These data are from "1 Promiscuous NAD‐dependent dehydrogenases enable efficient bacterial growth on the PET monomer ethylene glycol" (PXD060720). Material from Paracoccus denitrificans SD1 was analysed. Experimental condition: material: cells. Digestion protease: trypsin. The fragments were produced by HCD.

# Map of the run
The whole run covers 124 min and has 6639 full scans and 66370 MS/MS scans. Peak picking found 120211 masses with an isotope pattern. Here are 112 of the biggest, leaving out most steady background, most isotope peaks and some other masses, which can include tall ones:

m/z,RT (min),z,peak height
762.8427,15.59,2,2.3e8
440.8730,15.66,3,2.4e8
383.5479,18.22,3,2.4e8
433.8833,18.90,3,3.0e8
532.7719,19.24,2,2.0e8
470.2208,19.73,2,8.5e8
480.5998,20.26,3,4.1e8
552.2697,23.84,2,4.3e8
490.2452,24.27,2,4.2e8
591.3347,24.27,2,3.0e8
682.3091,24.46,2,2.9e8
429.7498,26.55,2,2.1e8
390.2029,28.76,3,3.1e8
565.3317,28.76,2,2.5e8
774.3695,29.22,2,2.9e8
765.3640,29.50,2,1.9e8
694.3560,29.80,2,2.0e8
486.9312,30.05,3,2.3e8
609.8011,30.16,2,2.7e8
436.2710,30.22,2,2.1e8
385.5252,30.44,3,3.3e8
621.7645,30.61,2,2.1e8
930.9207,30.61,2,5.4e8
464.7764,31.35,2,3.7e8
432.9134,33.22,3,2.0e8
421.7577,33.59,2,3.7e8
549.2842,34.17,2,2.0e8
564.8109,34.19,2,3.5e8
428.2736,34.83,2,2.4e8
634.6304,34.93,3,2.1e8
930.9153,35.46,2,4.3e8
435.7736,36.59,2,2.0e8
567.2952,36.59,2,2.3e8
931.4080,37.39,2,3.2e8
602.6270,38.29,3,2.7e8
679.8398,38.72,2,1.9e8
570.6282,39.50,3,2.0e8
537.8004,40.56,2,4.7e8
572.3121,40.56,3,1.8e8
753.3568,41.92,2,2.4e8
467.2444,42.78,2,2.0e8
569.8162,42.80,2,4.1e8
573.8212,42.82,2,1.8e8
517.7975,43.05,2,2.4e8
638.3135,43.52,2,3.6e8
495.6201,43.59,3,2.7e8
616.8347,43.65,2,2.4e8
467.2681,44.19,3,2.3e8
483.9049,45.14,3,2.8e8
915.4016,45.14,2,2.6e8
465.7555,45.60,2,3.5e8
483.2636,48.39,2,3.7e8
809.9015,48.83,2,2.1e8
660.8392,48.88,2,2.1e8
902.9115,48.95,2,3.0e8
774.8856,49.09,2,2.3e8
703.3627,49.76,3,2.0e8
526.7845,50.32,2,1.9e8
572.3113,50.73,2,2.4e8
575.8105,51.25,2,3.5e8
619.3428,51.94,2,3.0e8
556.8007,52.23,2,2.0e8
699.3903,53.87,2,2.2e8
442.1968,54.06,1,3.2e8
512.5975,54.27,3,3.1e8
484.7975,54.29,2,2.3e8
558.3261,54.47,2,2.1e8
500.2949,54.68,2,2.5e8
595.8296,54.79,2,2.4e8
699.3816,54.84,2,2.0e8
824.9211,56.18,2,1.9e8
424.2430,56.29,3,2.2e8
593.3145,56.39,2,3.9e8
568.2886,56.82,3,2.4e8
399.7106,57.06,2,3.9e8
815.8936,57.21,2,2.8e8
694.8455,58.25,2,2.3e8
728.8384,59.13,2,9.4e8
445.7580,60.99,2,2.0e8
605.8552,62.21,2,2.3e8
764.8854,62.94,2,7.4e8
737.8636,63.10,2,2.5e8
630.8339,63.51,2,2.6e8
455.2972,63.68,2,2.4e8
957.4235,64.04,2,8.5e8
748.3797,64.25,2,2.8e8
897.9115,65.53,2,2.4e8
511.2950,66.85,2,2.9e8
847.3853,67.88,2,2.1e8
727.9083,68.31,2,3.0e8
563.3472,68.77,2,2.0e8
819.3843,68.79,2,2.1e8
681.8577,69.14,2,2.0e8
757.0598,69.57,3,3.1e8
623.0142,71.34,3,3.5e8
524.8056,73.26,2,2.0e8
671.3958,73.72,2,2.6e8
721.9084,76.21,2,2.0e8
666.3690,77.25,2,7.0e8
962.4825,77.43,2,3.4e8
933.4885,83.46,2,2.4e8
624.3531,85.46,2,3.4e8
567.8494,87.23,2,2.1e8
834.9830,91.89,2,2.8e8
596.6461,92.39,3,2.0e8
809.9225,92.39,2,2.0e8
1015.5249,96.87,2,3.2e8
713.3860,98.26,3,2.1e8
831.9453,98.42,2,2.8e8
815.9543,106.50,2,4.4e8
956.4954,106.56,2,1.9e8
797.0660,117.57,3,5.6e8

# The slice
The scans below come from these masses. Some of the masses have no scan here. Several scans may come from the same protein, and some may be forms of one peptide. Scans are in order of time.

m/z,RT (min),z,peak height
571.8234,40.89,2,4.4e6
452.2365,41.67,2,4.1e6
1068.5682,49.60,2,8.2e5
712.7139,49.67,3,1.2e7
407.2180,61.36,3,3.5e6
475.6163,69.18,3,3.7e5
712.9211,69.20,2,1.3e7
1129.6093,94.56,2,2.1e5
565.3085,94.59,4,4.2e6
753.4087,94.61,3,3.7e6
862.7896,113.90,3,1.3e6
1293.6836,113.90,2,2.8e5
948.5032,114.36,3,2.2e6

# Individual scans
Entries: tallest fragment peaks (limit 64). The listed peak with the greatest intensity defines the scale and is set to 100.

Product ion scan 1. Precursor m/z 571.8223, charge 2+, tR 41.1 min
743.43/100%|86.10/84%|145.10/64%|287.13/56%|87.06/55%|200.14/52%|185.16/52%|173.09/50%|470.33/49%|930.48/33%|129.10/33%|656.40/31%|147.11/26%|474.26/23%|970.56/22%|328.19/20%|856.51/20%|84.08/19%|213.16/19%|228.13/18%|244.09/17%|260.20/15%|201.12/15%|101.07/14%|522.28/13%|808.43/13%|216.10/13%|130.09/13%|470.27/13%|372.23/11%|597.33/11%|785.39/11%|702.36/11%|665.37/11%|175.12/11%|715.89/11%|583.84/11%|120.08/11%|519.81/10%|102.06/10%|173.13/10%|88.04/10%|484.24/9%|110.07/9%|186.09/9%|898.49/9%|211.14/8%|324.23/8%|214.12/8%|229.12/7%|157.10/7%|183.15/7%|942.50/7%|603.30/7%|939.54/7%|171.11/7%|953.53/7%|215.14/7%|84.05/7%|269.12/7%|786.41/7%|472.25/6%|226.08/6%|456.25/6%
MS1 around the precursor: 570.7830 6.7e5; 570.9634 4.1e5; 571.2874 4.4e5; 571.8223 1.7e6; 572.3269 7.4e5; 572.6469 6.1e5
Ranked matches:
#1 TANISGEPLLK (confidence 99%)
Protein: Ribose ABC transporter ATP-binding protein / fructose ABC transporter ATP-binding protein / mannose ABC transporter ATP-binding protein (Pden_0503, A1AZC1)
Fragment annotation: 84.05 (imm. E-H2O), 84.08 (imm. K-NH3), 86.10 (imm. L/I), 87.06 (imm. N), 102.06 (imm. E), 129.10 (y_1-H2O), 130.09 (y_1-NH3), 145.10 (a_2), 147.11 (y_1), 173.09 (b_2), 173.13 (internal IS-CO), 183.15 (internal PL-CO), 186.09 (internal AN), 200.14 (internal NI-CO), 201.12 (internal IS), 211.14 (internal PL), 228.13 (internal NI), 260.20 (y_2), 269.12 (b_3-H2O), 287.13 (b_3), 324.23 (internal PLL), 470.33 (y_4), 656.40 (y_6), 743.43 (y_7), 856.51 (y_8), 953.53 (y_9-NH3), 970.56 (y_9)

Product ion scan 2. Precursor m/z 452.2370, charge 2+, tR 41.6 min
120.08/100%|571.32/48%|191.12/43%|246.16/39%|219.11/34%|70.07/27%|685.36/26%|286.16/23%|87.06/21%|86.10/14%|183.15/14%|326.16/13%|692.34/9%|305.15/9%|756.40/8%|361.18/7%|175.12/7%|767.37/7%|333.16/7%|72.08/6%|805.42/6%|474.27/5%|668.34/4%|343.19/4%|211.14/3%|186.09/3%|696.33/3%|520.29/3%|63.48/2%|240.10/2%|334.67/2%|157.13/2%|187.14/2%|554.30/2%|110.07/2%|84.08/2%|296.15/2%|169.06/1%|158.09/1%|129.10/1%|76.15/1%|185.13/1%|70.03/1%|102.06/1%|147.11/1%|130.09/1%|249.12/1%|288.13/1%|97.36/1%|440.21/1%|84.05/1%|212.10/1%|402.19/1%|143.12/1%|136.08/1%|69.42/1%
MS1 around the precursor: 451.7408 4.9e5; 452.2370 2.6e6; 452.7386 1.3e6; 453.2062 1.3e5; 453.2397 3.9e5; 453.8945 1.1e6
Ranked matches:
#1 FANPLDAR (confidence 99%)
Protein: Ribose ABC transporter ATP-binding protein / fructose ABC transporter ATP-binding protein / mannose ABC transporter ATP-binding protein (Pden_0503, A1AZC1)
Fragment annotation: 70.07 (imm. P), 86.10 (imm. L/I), 87.06 (imm. N), 120.08 (imm. F), 158.09 (y_1-NH3), 175.12 (y_1), 183.15 (internal PL-CO), 186.09 (internal AN), 191.12 (a_2), 211.14 (internal PL), 212.10 (internal NP), 219.11 (b_2), 246.16 (y_2), 286.16 (y_5++), 333.16 (b_3), 334.67 (y_6-NH3++), 343.19 (y_6++), 361.18 (y_3), 440.21 (internal NPLD), 474.27 (y_4), 554.30 (y_5-NH3), 571.32 (y_5), 668.34 (y_6-NH3), 685.36 (y_6), 756.40 (y_7)

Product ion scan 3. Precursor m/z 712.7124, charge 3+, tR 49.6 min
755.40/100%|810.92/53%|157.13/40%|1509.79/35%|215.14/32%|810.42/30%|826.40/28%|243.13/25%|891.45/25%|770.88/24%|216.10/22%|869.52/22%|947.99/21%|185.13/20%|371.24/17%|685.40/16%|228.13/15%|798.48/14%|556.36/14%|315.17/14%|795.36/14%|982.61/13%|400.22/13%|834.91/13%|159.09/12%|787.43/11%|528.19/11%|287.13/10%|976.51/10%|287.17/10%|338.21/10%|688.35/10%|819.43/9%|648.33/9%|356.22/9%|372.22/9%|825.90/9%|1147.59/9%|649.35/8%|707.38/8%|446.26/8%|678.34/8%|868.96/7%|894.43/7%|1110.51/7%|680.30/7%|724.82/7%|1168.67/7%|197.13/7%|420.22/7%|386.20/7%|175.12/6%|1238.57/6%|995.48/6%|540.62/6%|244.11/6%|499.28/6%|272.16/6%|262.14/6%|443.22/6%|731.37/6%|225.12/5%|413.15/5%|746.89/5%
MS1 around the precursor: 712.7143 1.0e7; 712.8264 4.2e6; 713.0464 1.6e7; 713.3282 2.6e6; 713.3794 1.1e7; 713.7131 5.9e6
Ranked matches:
#1 ALSGAVQPDEGEIALEGKPVR (confidence 99%)
Protein: Ribose ABC transporter ATP-binding protein / fructose ABC transporter ATP-binding protein / mannose ABC transporter ATP-binding protein (Pden_0503, A1AZC1)
Fragment annotation: 157.13 (a_2), 175.12 (y_1), 185.13 (b_2), 197.13 (internal PV), 215.14 (internal EI-CO), 216.10 (internal SGA), 225.12 (internal EI-H2O), 228.13 (internal VQ), 243.13 (internal EI), 272.16 (b_3), 371.24 (y_3), 372.22 (a_5), 400.22 (b_5), 528.19 (internal PDEGE), 556.36 (y_5), 649.35 (y_12++), 685.40 (y_6), 755.40 (y_14++), 798.48 (y_7), 810.42 (y_15-H2O++), 810.92 (y_15-NH3++), 819.43 (y_15++), 868.96 (y_16++), 869.52 (y_8), 976.51 (y_19++), 982.61 (y_9), 1168.67 (y_11), 1509.79 (y_14)

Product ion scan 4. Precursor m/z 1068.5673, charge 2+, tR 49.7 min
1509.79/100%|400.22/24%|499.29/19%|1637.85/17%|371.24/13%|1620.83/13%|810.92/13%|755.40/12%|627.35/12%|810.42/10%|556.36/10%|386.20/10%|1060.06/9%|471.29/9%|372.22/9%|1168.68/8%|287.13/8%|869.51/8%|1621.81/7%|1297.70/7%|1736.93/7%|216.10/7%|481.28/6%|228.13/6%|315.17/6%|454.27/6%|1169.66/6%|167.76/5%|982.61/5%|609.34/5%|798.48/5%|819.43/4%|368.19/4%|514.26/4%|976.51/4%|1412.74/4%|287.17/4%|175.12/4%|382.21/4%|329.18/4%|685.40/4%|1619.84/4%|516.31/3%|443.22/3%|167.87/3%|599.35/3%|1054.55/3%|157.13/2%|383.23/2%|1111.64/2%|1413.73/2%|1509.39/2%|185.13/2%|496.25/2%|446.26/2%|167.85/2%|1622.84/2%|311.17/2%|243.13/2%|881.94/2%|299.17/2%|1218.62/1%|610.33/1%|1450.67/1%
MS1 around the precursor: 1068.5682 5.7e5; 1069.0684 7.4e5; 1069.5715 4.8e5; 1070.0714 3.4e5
Same neutral mass as scan 3, in a different charge state and at about the same time. The peaks in common include scan 3's y_7, y_8, y_9, y_11, y_14, y_14++, y_15++ and y_19++.
Ranked matches:
#1 ALSGAVQPDEGEIALEGKPVR (confidence 99%)
Protein: Ribose ABC transporter ATP-binding protein / fructose ABC transporter ATP-binding protein / mannose ABC transporter ATP-binding protein (Pden_0503, A1AZC1)
Fragment annotation: 157.13 (a_2), 175.12 (y_1), 185.13 (b_2), 216.10 (internal SGA), 228.13 (internal VQ), 243.13 (internal EI), 299.17 (internal AVQ), 311.17 (b_4-H2O), 315.17 (internal EGK), 329.18 (b_4), 371.24 (y_3), 372.22 (a_5), 382.21 (b_5-H2O), 400.22 (b_5), 471.29 (a_6), 481.28 (b_6-H2O), 499.29 (b_6), 556.36 (y_5), 599.35 (a_7), 609.34 (b_7-H2O), 610.33 (b_7-NH3), 627.35 (b_7), 685.40 (y_6), 755.40 (y_14++), 798.48 (y_7), 810.42 (y_15-H2O++), 810.92 (y_15-NH3++), 819.43 (y_15++), 869.51 (y_8), 976.51 (y_19++), 982.61 (y_9), 1060.06 (p-NH3++), 1111.64 (y_10), 1168.68 (y_11), 1297.70 (y_12), 1412.74 (y_13), 1509.79 (y_14), 1619.84 (y_15-H2O), 1620.83 (y_15-NH3), 1637.85 (y_15), 1736.93 (y_16)

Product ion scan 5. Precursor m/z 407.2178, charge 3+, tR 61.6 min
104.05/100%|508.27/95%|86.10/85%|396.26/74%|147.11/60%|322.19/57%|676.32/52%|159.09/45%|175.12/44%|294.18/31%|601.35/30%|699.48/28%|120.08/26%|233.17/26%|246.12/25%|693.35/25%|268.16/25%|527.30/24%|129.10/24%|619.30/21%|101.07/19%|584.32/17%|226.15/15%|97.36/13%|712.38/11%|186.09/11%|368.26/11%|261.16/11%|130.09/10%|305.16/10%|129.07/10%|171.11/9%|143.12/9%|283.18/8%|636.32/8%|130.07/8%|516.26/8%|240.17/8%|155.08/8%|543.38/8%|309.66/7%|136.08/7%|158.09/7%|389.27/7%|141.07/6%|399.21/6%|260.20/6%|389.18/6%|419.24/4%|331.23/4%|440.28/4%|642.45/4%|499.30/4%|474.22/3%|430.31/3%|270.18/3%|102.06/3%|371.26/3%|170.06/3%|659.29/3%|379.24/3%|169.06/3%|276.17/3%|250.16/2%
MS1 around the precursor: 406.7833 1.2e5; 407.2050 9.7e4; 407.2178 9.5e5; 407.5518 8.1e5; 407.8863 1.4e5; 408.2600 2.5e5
Ranked matches:
#1 KPGIMGQWFR (confidence 99%)
Protein: Ribose ABC transporter ATP-binding protein / fructose ABC transporter ATP-binding protein / mannose ABC transporter ATP-binding protein (Pden_0503, A1AZC1)
Fragment annotation: 86.10 (imm. L/I), 101.07 (imm. Q), 104.05 (imm. M), 120.08 (imm. F), 143.12 (internal GI-CO), 155.08 (internal PG), 158.09 (y_1-NH3), 159.09 (imm. W), 171.11 (internal GI), 175.12 (y_1), 186.09 (internal GQ), 226.15 (b_2), 246.12 (y_3-NH3++), 268.16 (internal PGI), 283.18 (b_3), 305.16 (y_2-NH3), 322.19 (y_2), 368.26 (a_4), 379.24 (b_4-NH3), 396.26 (b_4), 399.21 (internal PGIM), 499.30 (a_5), 508.27 (y_3), 527.30 (b_5), 584.32 (b_6), 619.30 (y_4-NH3), 636.32 (y_4), 676.32 (y_5-NH3), 693.35 (y_5), 712.38 (b_7)

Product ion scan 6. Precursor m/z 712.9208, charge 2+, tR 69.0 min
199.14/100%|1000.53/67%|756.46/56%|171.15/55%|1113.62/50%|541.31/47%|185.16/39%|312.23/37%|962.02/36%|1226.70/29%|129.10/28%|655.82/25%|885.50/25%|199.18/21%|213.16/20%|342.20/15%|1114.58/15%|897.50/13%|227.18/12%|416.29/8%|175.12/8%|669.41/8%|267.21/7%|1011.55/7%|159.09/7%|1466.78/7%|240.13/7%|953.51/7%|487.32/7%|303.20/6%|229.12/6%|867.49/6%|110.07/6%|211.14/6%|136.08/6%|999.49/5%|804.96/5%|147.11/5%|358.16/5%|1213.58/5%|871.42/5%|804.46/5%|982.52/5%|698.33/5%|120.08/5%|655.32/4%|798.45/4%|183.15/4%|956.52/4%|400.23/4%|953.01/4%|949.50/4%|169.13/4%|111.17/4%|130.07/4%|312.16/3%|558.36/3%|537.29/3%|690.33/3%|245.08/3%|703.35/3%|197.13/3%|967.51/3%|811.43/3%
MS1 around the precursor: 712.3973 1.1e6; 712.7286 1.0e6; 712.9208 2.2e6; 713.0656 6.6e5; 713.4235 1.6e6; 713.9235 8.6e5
Ranked matches:
#1 VVILDEPTAALGVK (confidence 99%)
Protein: Ribose ABC transporter ATP-binding protein / fructose ABC transporter ATP-binding protein / mannose ABC transporter ATP-binding protein (Pden_0503, A1AZC1)
Fragment annotation: 129.10 (y_1-H2O), 147.11 (y_1), 171.15 (a_2), 185.16 (internal VI-CO), 199.14 (b_2), 199.18 (internal IL-CO), 213.16 (internal VI), 227.18 (internal IL), 229.12 (internal LD), 245.08 (internal DE), 303.20 (y_3), 312.23 (b_3), 342.20 (internal ILD), 358.16 (internal LDE), 416.29 (y_4), 487.32 (y_5), 558.36 (y_6), 756.46 (y_8), 885.50 (y_9), 982.52 (y_10-H2O), 1000.53 (y_10), 1113.62 (y_11), 1226.70 (y_12)

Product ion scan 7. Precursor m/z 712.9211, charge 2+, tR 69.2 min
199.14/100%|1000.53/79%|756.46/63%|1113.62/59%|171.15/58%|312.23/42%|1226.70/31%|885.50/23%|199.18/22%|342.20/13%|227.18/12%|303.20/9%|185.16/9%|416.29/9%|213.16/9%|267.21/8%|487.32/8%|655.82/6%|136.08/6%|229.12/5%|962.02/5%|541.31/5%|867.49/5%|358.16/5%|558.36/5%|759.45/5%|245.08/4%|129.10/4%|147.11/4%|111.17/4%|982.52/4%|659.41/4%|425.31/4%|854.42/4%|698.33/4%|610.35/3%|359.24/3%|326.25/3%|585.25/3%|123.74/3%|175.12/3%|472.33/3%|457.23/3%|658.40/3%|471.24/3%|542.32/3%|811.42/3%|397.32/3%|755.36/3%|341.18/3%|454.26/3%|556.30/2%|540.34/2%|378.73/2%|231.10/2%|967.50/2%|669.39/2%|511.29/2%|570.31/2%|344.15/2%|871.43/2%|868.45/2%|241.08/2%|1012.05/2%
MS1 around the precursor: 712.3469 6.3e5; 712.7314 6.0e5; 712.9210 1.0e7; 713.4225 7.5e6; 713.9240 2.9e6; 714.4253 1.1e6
The same precursor as scan 6 and at about the same time. Shared peaks include scan 6's y_4, y_5, y_6, y_8, y_9, y_10, y_11 and y_12.
Ranked matches:
#1 VVILDEPTAALGVK (confidence 99%)
Protein: Ribose ABC transporter ATP-binding protein / fructose ABC transporter ATP-binding protein / mannose ABC transporter ATP-binding protein (Pden_0503, A1AZC1)
Fragment annotation: 129.10 (y_1-H2O), 147.11 (y_1), 171.15 (a_2), 185.16 (internal VI-CO), 199.14 (b_2), 199.18 (internal IL-CO), 213.16 (internal VI), 227.18 (internal IL), 229.12 (internal LD), 245.08 (internal DE), 303.20 (y_3), 312.23 (b_3), 326.25 (internal VIL), 341.18 (internal PTAA), 342.20 (internal ILD), 358.16 (internal LDE), 378.73 (y_8++), 397.32 (a_4), 416.29 (y_4), 425.31 (b_4), 454.26 (internal PTAAL), 471.24 (internal ILDE), 487.32 (y_5), 511.29 (internal PTAALG), 540.34 (b_5), 558.36 (y_6), 659.41 (y_7), 756.46 (y_8), 867.49 (b_8), 885.50 (y_9), 982.52 (y_10-H2O), 1000.53 (y_10), 1113.62 (y_11), 1226.70 (y_12)

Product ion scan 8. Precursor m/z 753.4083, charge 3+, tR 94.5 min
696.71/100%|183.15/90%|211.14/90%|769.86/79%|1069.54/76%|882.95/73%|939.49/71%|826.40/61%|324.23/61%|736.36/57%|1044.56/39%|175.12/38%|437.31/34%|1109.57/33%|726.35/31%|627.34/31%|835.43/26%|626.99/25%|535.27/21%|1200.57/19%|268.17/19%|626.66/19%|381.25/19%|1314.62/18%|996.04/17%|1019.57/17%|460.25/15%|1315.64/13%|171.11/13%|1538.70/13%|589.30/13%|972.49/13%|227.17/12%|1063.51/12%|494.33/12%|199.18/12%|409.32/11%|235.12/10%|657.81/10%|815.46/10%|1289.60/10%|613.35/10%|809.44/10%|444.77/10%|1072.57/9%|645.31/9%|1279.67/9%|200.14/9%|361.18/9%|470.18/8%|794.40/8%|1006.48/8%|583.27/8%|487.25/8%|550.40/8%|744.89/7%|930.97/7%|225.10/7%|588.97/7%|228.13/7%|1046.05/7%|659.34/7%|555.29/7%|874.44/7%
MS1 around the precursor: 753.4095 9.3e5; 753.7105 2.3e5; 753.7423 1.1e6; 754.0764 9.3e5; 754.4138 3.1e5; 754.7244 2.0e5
Ranked matches:
#1 GIPIILISHNMPHVFEVADR (confidence 99%)
Protein: Ribose ABC transporter ATP-binding protein / fructose ABC transporter ATP-binding protein / mannose ABC transporter ATP-binding protein (Pden_0503, A1AZC1)
Fragment annotation: 171.11 (b_2), 175.12 (y_1), 183.15 (internal IP-CO), 199.18 (internal II-CO), 211.14 (internal IP), 225.10 (internal SH), 227.17 (internal II), 235.12 (internal PH), 268.17 (b_3), 324.23 (internal IPI), 361.18 (y_3), 381.25 (b_4), 437.31 (internal IPII), 460.25 (y_4), 470.18 (internal SHNM), 494.33 (b_5), 535.27 (y_9++), 550.40 (internal PIILI), 589.30 (y_5), 657.81 (y_11++), 696.71 (y_18+++), 726.35 (y_12++), 736.36 (y_6), 769.86 (y_13++), 826.40 (y_14++), 835.43 (y_7), 882.95 (y_15++), 930.97 (y_16-NH3++), 939.49 (y_16++), 972.49 (y_8), 996.04 (y_17++), 1044.56 (y_18++), 1069.54 (y_9), 1200.57 (y_10), 1314.62 (y_11)

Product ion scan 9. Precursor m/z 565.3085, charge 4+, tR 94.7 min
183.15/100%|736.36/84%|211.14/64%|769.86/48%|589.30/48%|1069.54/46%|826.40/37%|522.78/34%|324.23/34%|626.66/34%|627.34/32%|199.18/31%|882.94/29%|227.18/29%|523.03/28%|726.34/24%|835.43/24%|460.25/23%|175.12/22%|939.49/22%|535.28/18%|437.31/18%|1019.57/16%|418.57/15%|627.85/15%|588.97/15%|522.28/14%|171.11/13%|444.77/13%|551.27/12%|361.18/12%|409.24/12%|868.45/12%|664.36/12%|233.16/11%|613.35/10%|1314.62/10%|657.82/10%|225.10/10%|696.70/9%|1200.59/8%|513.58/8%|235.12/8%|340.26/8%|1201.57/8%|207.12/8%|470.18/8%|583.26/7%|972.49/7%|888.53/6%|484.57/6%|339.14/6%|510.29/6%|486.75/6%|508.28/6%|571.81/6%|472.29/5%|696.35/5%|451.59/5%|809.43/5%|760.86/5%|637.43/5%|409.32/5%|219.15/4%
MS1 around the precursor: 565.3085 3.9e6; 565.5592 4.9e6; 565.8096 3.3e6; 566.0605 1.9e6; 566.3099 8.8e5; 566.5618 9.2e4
The same neutral mass as scan 8, in a different charge state and at about the same time. Recurring here: that scan's y_11, y_11++, y_12++, y_13++, y_14++, y_15++, y_16++ and y_18+++.
Ranked matches:
#1 GIPIILISHNMPHVFEVADR (confidence 99%)
Protein: Ribose ABC transporter ATP-binding protein / fructose ABC transporter ATP-binding protein / mannose ABC transporter ATP-binding protein (Pden_0503, A1AZC1)
Fragment annotation: 171.11 (b_2), 175.12 (y_1), 183.15 (internal IP-CO), 199.18 (internal II-CO), 207.12 (internal PH-CO), 211.14 (internal IP), 225.10 (internal SH), 227.18 (internal II), 235.12 (internal PH), 324.23 (internal IPI), 339.14 (internal SHN), 340.26 (internal IIL), 361.18 (y_3), 437.31 (internal IPII), 460.25 (y_4), 470.18 (internal SHNM), 484.57 (y_12+++), 486.75 (y_8++), 513.58 (y_13+++), 522.78 (y_18++++), 523.03 (y_18++++ isotope), 535.28 (y_9++), 551.27 (y_14+++), 588.97 (y_15+++), 589.30 (y_5), 626.66 (y_16+++), 637.43 (internal PIILIS), 657.82 (y_11++), 664.36 (y_17+++), 696.70 (y_18+++), 726.34 (y_12++), 736.36 (y_6), 760.86 (y_13-H2O++), 769.86 (y_13++), 826.40 (y_14++), 835.43 (y_7), 882.94 (y_15++), 939.49 (y_16++), 972.49 (y_8), 1069.54 (y_9), 1200.59 (y_10), 1314.62 (y_11)

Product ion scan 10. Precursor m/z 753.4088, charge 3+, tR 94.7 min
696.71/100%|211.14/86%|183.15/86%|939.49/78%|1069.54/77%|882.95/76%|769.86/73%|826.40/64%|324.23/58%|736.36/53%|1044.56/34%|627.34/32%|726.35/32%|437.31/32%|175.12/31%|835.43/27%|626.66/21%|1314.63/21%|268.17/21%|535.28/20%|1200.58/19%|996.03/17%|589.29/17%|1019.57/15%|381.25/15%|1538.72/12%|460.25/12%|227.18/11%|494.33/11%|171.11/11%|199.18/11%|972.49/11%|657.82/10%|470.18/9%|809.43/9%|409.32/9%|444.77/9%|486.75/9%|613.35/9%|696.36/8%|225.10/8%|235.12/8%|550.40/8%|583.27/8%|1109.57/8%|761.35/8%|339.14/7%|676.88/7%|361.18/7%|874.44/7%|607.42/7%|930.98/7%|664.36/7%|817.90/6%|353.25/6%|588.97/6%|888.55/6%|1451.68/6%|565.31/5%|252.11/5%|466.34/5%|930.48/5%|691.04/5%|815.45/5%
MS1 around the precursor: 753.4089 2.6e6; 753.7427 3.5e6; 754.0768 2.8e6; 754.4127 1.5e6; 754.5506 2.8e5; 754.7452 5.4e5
Same neutral mass as scan 9, at another charge and at about the same time. The peaks in common include that scan's y_11++, y_12++, y_13++, y_14++, y_15++, y_16++, y_17+++ and y_18+++.
Ranked matches:
#1 GIPIILISHNMPHVFEVADR (confidence 99%)
Protein: Ribose ABC transporter ATP-binding protein / fructose ABC transporter ATP-binding protein / mannose ABC transporter ATP-binding protein (Pden_0503, A1AZC1)
Fragment annotation: 171.11 (b_2), 175.12 (y_1), 183.15 (internal IP-CO), 199.18 (internal II-CO), 211.14 (internal IP), 225.10 (internal SH), 227.18 (internal II), 235.12 (internal PH), 252.11 (internal HN), 268.17 (b_3), 324.23 (internal IPI), 339.14 (internal SHN), 353.25 (a_4), 361.18 (y_3), 381.25 (b_4), 437.31 (internal IPII), 460.25 (y_4), 466.34 (a_5), 470.18 (internal SHNM), 486.75 (y_8++), 494.33 (b_5), 535.28 (y_9++), 550.40 (internal PIILI), 589.29 (y_5), 607.42 (b_6), 657.82 (y_11++), 664.36 (y_17+++), 696.71 (y_18+++), 726.35 (y_12++), 736.36 (y_6), 761.35 (y_13-NH3++), 769.86 (y_13++), 817.90 (y_14-NH3++), 826.40 (y_14++), 835.43 (y_7), 874.44 (y_15-NH3++), 882.95 (y_15++), 930.48 (y_16-H2O++), 930.98 (y_16-NH3++), 939.49 (y_16++), 972.49 (y_8), 996.03 (y_17++), 1044.56 (y_18++), 1069.54 (y_9), 1200.58 (y_10), 1314.63 (y_11), 1451.68 (y_12), 1538.72 (y_13)

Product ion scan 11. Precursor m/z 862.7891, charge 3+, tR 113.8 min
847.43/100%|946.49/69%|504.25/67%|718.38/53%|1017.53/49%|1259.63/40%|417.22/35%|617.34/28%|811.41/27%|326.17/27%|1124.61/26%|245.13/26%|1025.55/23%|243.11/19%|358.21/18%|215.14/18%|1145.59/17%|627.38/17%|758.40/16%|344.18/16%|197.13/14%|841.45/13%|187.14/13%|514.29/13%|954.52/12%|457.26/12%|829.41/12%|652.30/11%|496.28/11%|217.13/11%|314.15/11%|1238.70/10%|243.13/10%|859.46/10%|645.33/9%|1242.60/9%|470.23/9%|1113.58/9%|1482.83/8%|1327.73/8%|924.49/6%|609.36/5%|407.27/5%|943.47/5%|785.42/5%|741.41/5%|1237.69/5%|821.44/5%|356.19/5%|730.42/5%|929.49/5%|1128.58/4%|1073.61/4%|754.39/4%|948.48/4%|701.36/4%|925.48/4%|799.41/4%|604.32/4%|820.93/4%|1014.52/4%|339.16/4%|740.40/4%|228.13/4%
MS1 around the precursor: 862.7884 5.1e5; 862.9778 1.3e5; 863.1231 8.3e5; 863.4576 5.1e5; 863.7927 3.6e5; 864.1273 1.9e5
Ranked matches:
#1 LTELGLMTIQNINQAVETLSGGQR (confidence 99%)
Protein: Ribose ABC transporter ATP-binding protein / fructose ABC transporter ATP-binding protein / mannose ABC transporter ATP-binding protein (Pden_0503, A1AZC1)
Fragment annotation: 187.14 (a_2), 197.13 (b_2-H2O), 215.14 (b_2), 228.13 (internal NI), 243.11 (internal QN), 243.13 (internal EL), 314.15 (internal NQA), 326.17 (b_3-H2O), 344.18 (b_3), 356.19 (internal IQN), 417.22 (y_4), 470.23 (internal QNIN), 496.28 (b_5-H2O), 504.25 (y_5), 514.29 (b_5), 609.36 (b_6-H2O), 617.34 (y_6), 701.36 (y_7-NH3), 718.38 (y_7), 730.42 (a_7), 740.40 (b_7-H2O), 758.40 (b_7), 829.41 (y_8-H2O), 841.45 (b_8-H2O), 847.43 (y_8), 859.46 (b_8), 946.49 (y_9), 954.52 (b_9-H2O), 1017.53 (y_10), 1113.58 (y_21-NH3++), 1145.59 (y_11), 1242.60 (y_12-NH3), 1259.63 (y_12), 1327.73 (b_12)

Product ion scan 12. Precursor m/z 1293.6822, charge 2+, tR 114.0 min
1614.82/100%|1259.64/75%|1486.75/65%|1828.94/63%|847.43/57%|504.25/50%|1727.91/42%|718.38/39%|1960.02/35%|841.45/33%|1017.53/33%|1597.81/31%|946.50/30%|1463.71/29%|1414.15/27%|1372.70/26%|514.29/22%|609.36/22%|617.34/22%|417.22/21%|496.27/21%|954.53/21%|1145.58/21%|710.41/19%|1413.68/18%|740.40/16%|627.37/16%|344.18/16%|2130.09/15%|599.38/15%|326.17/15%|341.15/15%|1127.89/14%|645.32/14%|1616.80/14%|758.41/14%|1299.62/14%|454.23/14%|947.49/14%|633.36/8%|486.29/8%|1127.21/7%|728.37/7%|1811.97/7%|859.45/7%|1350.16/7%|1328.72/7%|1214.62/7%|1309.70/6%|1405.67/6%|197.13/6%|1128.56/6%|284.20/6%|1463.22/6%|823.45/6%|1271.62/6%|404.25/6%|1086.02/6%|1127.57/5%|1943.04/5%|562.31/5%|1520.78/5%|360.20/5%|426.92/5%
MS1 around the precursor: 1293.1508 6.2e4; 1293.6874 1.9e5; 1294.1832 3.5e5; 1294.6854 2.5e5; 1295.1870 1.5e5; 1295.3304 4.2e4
Same neutral mass as scan 11, at another charge and at about the same time. Recurring here: that scan's y_5, y_6, y_7, y_8, y_9, y_10, y_11 and y_12.
Ranked matches:
#1 LTELGLMTIQNINQAVETLSGGQR (confidence 99%)
Protein: Ribose ABC transporter ATP-binding protein / fructose ABC transporter ATP-binding protein / mannose ABC transporter ATP-binding protein (Pden_0503, A1AZC1)
Fragment annotation: 197.13 (b_2-H2O), 284.20 (internal LGL), 326.17 (b_3-H2O), 344.18 (b_3), 360.20 (y_3), 417.22 (y_4), 486.29 (a_5), 496.27 (b_5-H2O), 504.25 (y_5), 514.29 (b_5), 599.38 (a_6), 609.36 (b_6-H2O), 617.34 (y_6), 627.37 (b_6), 718.38 (y_7), 740.40 (b_7-H2O), 758.41 (b_7), 841.45 (b_8-H2O), 847.43 (y_8), 859.45 (b_8), 946.50 (y_9), 954.53 (b_9-H2O), 1017.53 (y_10), 1127.57 (y_11-H2O), 1128.56 (y_11-NH3), 1145.58 (y_11), 1259.64 (y_12), 1309.70 (b_12-H2O), 1372.70 (y_13), 1486.75 (y_14), 1597.81 (y_15-NH3), 1614.82 (y_15), 1727.91 (y_16), 1828.94 (y_17), 1960.02 (y_18), 2130.09 (y_20)

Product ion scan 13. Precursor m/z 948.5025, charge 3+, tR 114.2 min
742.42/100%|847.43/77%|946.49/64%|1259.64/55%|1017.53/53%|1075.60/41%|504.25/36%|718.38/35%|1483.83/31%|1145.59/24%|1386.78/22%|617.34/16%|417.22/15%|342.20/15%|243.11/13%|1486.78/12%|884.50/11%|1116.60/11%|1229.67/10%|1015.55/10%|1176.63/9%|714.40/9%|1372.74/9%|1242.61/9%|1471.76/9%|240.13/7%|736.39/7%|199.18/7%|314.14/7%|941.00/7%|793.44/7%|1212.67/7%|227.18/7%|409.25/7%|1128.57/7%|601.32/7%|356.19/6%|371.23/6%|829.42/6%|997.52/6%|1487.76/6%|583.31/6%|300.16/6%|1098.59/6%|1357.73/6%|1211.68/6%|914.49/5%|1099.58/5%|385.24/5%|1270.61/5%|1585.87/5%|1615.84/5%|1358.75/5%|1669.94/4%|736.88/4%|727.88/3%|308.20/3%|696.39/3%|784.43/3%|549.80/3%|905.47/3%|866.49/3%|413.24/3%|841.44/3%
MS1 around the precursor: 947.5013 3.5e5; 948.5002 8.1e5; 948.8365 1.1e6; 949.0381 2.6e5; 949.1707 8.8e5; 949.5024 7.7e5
Compared with scan 12, this peptide measures about 257.14 Da heavier. Recurring here: that scan's y_6, y_7, y_8, y_9, y_10, y_11, y_12 and y_14. Shifted by that mass: scan 12's b_3 to 601.32 (b_5 here), b_6 to 884.50 (b_8 here), b_7 to 1015.55 (b_9 here), b_8 to 1116.60 (b_10 here).
Ranked matches:
#1 EKLTELGLMTIQNINQAVETLSGGQR (confidence 99%)
Protein: Ribose ABC transporter ATP-binding protein / fructose ABC transporter ATP-binding protein / mannose ABC transporter ATP-binding protein (Pden_0503, A1AZC1)
Fragment annotation: 240.13 (b_2-H2O), 243.11 (internal QN), 300.16 (internal ELG), 314.14 (internal NQA), 356.19 (internal IQN), 371.23 (b_3), 413.24 (internal ELGL), 417.22 (y_4), 504.25 (y_5), 549.80 (b_10-H2O++), 583.31 (b_5-H2O), 601.32 (b_5), 617.34 (y_6), 696.39 (b_6-H2O), 714.40 (b_6), 718.38 (y_7), 727.88 (b_13-NH3++), 736.39 (b_13++), 784.43 (b_14-NH3++), 829.42 (y_8-H2O), 841.44 (b_15-NH3++), 847.43 (y_8), 866.49 (b_8-H2O), 884.50 (b_8), 905.47 (b_16-NH3++), 941.00 (b_17-NH3++), 946.49 (y_9), 1015.55 (b_9), 1017.53 (y_10), 1098.59 (b_10-H2O), 1099.58 (b_10-NH3), 1116.60 (b_10), 1128.57 (y_11-NH3), 1145.59 (y_11), 1211.68 (b_11-H2O), 1212.67 (b_11-NH3), 1229.67 (b_11), 1242.61 (y_12-NH3), 1259.64 (y_12), 1357.73 (b_12), 1372.74 (y_13), 1486.78 (y_14)

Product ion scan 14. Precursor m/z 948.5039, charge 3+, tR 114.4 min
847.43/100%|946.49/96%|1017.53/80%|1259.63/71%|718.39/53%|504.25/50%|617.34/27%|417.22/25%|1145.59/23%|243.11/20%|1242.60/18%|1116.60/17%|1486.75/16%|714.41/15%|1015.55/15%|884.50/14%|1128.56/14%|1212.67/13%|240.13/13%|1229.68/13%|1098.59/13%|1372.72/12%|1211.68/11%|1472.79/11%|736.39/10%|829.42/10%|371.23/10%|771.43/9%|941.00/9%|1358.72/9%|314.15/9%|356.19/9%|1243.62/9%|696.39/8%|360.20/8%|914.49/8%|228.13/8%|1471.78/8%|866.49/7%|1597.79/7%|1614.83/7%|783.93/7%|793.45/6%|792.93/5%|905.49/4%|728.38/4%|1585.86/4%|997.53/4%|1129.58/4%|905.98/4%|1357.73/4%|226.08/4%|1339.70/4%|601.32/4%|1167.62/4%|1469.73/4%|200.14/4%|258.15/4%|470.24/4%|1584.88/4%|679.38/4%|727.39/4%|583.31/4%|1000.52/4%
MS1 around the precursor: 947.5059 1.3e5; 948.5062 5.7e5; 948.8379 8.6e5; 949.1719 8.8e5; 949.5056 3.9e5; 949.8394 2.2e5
The same precursor as scan 13 and at about the same time. The peaks in common include scan 13's y_7, y_8, y_9, y_10, y_11, y_12, y_13 and y_14.
Ranked matches:
#1 EKLTELGLMTIQNINQAVETLSGGQR (confidence 99%)
Protein: Ribose ABC transporter ATP-binding protein / fructose ABC transporter ATP-binding protein / mannose ABC transporter ATP-binding protein (Pden_0503, A1AZC1)
Fragment annotation: 200.14 (internal NI-CO), 228.13 (internal NI), 240.13 (b_2-H2O), 243.11 (internal QN), 258.15 (b_2), 314.15 (internal NQA), 356.19 (internal IQN), 360.20 (y_3), 371.23 (b_3), 417.22 (y_4), 504.25 (y_5), 583.31 (b_5-H2O), 601.32 (b_5), 617.34 (y_6), 679.38 (b_12++), 696.39 (b_6-H2O), 714.41 (b_6), 718.39 (y_7), 727.39 (b_13-H2O++), 736.39 (b_13++), 771.43 (b_7), 783.93 (b_14-H2O++), 792.93 (b_14++), 829.42 (y_8-H2O), 847.43 (y_8), 866.49 (b_8-H2O), 884.50 (b_8), 905.49 (y_25+++), 905.98 (y_17-H2O++), 941.00 (b_17-NH3++), 946.49 (y_9), 997.53 (b_9-H2O), 1000.52 (y_10-NH3), 1015.55 (b_9), 1017.53 (y_10), 1098.59 (b_10-H2O), 1116.60 (b_10), 1128.56 (y_11-NH3), 1145.59 (y_11), 1211.68 (b_11-H2O), 1229.68 (b_11), 1242.60 (y_12-NH3), 1259.63 (y_12), 1357.73 (b_12), 1372.72 (y_13), 1469.73 (y_14-NH3), 1471.78 (b_13), 1472.79 (b_13 isotope), 1486.75 (y_14), 1584.88 (b_14), 1597.79 (y_15-NH3), 1614.83 (y_15)

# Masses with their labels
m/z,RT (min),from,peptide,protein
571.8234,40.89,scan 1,TANISGEPLLK,Ribose ABC transporter ATP-binding protein / fructose ABC transporter ATP-binding protein / mannose ABC transporter ATP-binding protein (A1AZC1)
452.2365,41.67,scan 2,FANPLDAR,Ribose ABC transporter ATP-binding protein / fructose ABC transporter ATP-binding protein / mannose ABC transporter ATP-binding protein (A1AZC1)
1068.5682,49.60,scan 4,ALSGAVQPDEGEIALEGKPVR,Ribose ABC transporter ATP-binding protein / fructose ABC transporter ATP-binding protein / mannose ABC transporter ATP-binding protein (A1AZC1)
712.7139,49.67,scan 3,ALSGAVQPDEGEIALEGKPVR,Ribose ABC transporter ATP-binding protein / fructose ABC transporter ATP-binding protein / mannose ABC transporter ATP-binding protein (A1AZC1)
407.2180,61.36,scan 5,KPGIMGQWFR,Ribose ABC transporter ATP-binding protein / fructose ABC transporter ATP-binding protein / mannose ABC transporter ATP-binding protein (A1AZC1)
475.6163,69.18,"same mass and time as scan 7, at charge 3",VVILDEPTAALGVK,Ribose ABC transporter ATP-binding protein / fructose ABC transporter ATP-binding protein / mannose ABC transporter ATP-binding protein (A1AZC1)
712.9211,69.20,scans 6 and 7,VVILDEPTAALGVK,Ribose ABC transporter ATP-binding protein / fructose ABC transporter ATP-binding protein / mannose ABC transporter ATP-binding protein (A1AZC1)
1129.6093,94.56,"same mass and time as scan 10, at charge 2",GIPIILISHNMPHVFEVADR,Ribose ABC transporter ATP-binding protein / fructose ABC transporter ATP-binding protein / mannose ABC transporter ATP-binding protein (A1AZC1)
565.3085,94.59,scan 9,GIPIILISHNMPHVFEVADR,Ribose ABC transporter ATP-binding protein / fructose ABC transporter ATP-binding protein / mannose ABC transporter ATP-binding protein (A1AZC1)
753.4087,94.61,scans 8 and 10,GIPIILISHNMPHVFEVADR,Ribose ABC transporter ATP-binding protein / fructose ABC transporter ATP-binding protein / mannose ABC transporter ATP-binding protein (A1AZC1)
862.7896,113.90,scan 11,LTELGLMTIQNINQAVETLSGGQR,Ribose ABC transporter ATP-binding protein / fructose ABC transporter ATP-binding protein / mannose ABC transporter ATP-binding protein (A1AZC1)
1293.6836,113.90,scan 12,LTELGLMTIQNINQAVETLSGGQR,Ribose ABC transporter ATP-binding protein / fructose ABC transporter ATP-binding protein / mannose ABC transporter ATP-binding protein (A1AZC1)
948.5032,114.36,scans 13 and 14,EKLTELGLMTIQNINQAVETLSGGQR,Ribose ABC transporter ATP-binding protein / fructose ABC transporter ATP-binding protein / mannose ABC transporter ATP-binding protein (A1AZC1)

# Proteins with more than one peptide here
- Scans 1, 2, 3, 4, 5, 6, 7, 8, 9, 10, 11, 12, 13 and 14: 8 peptides of Ribose ABC transporter ATP-binding protein / fructose ABC transporter ATP-binding protein / mannose ABC transporter ATP-binding protein (Pden_0503, A1AZC1). These scans cover residues 2-12, 55-83, 114-123, 136-161, 176-189 and 205-224 of its 264 residues.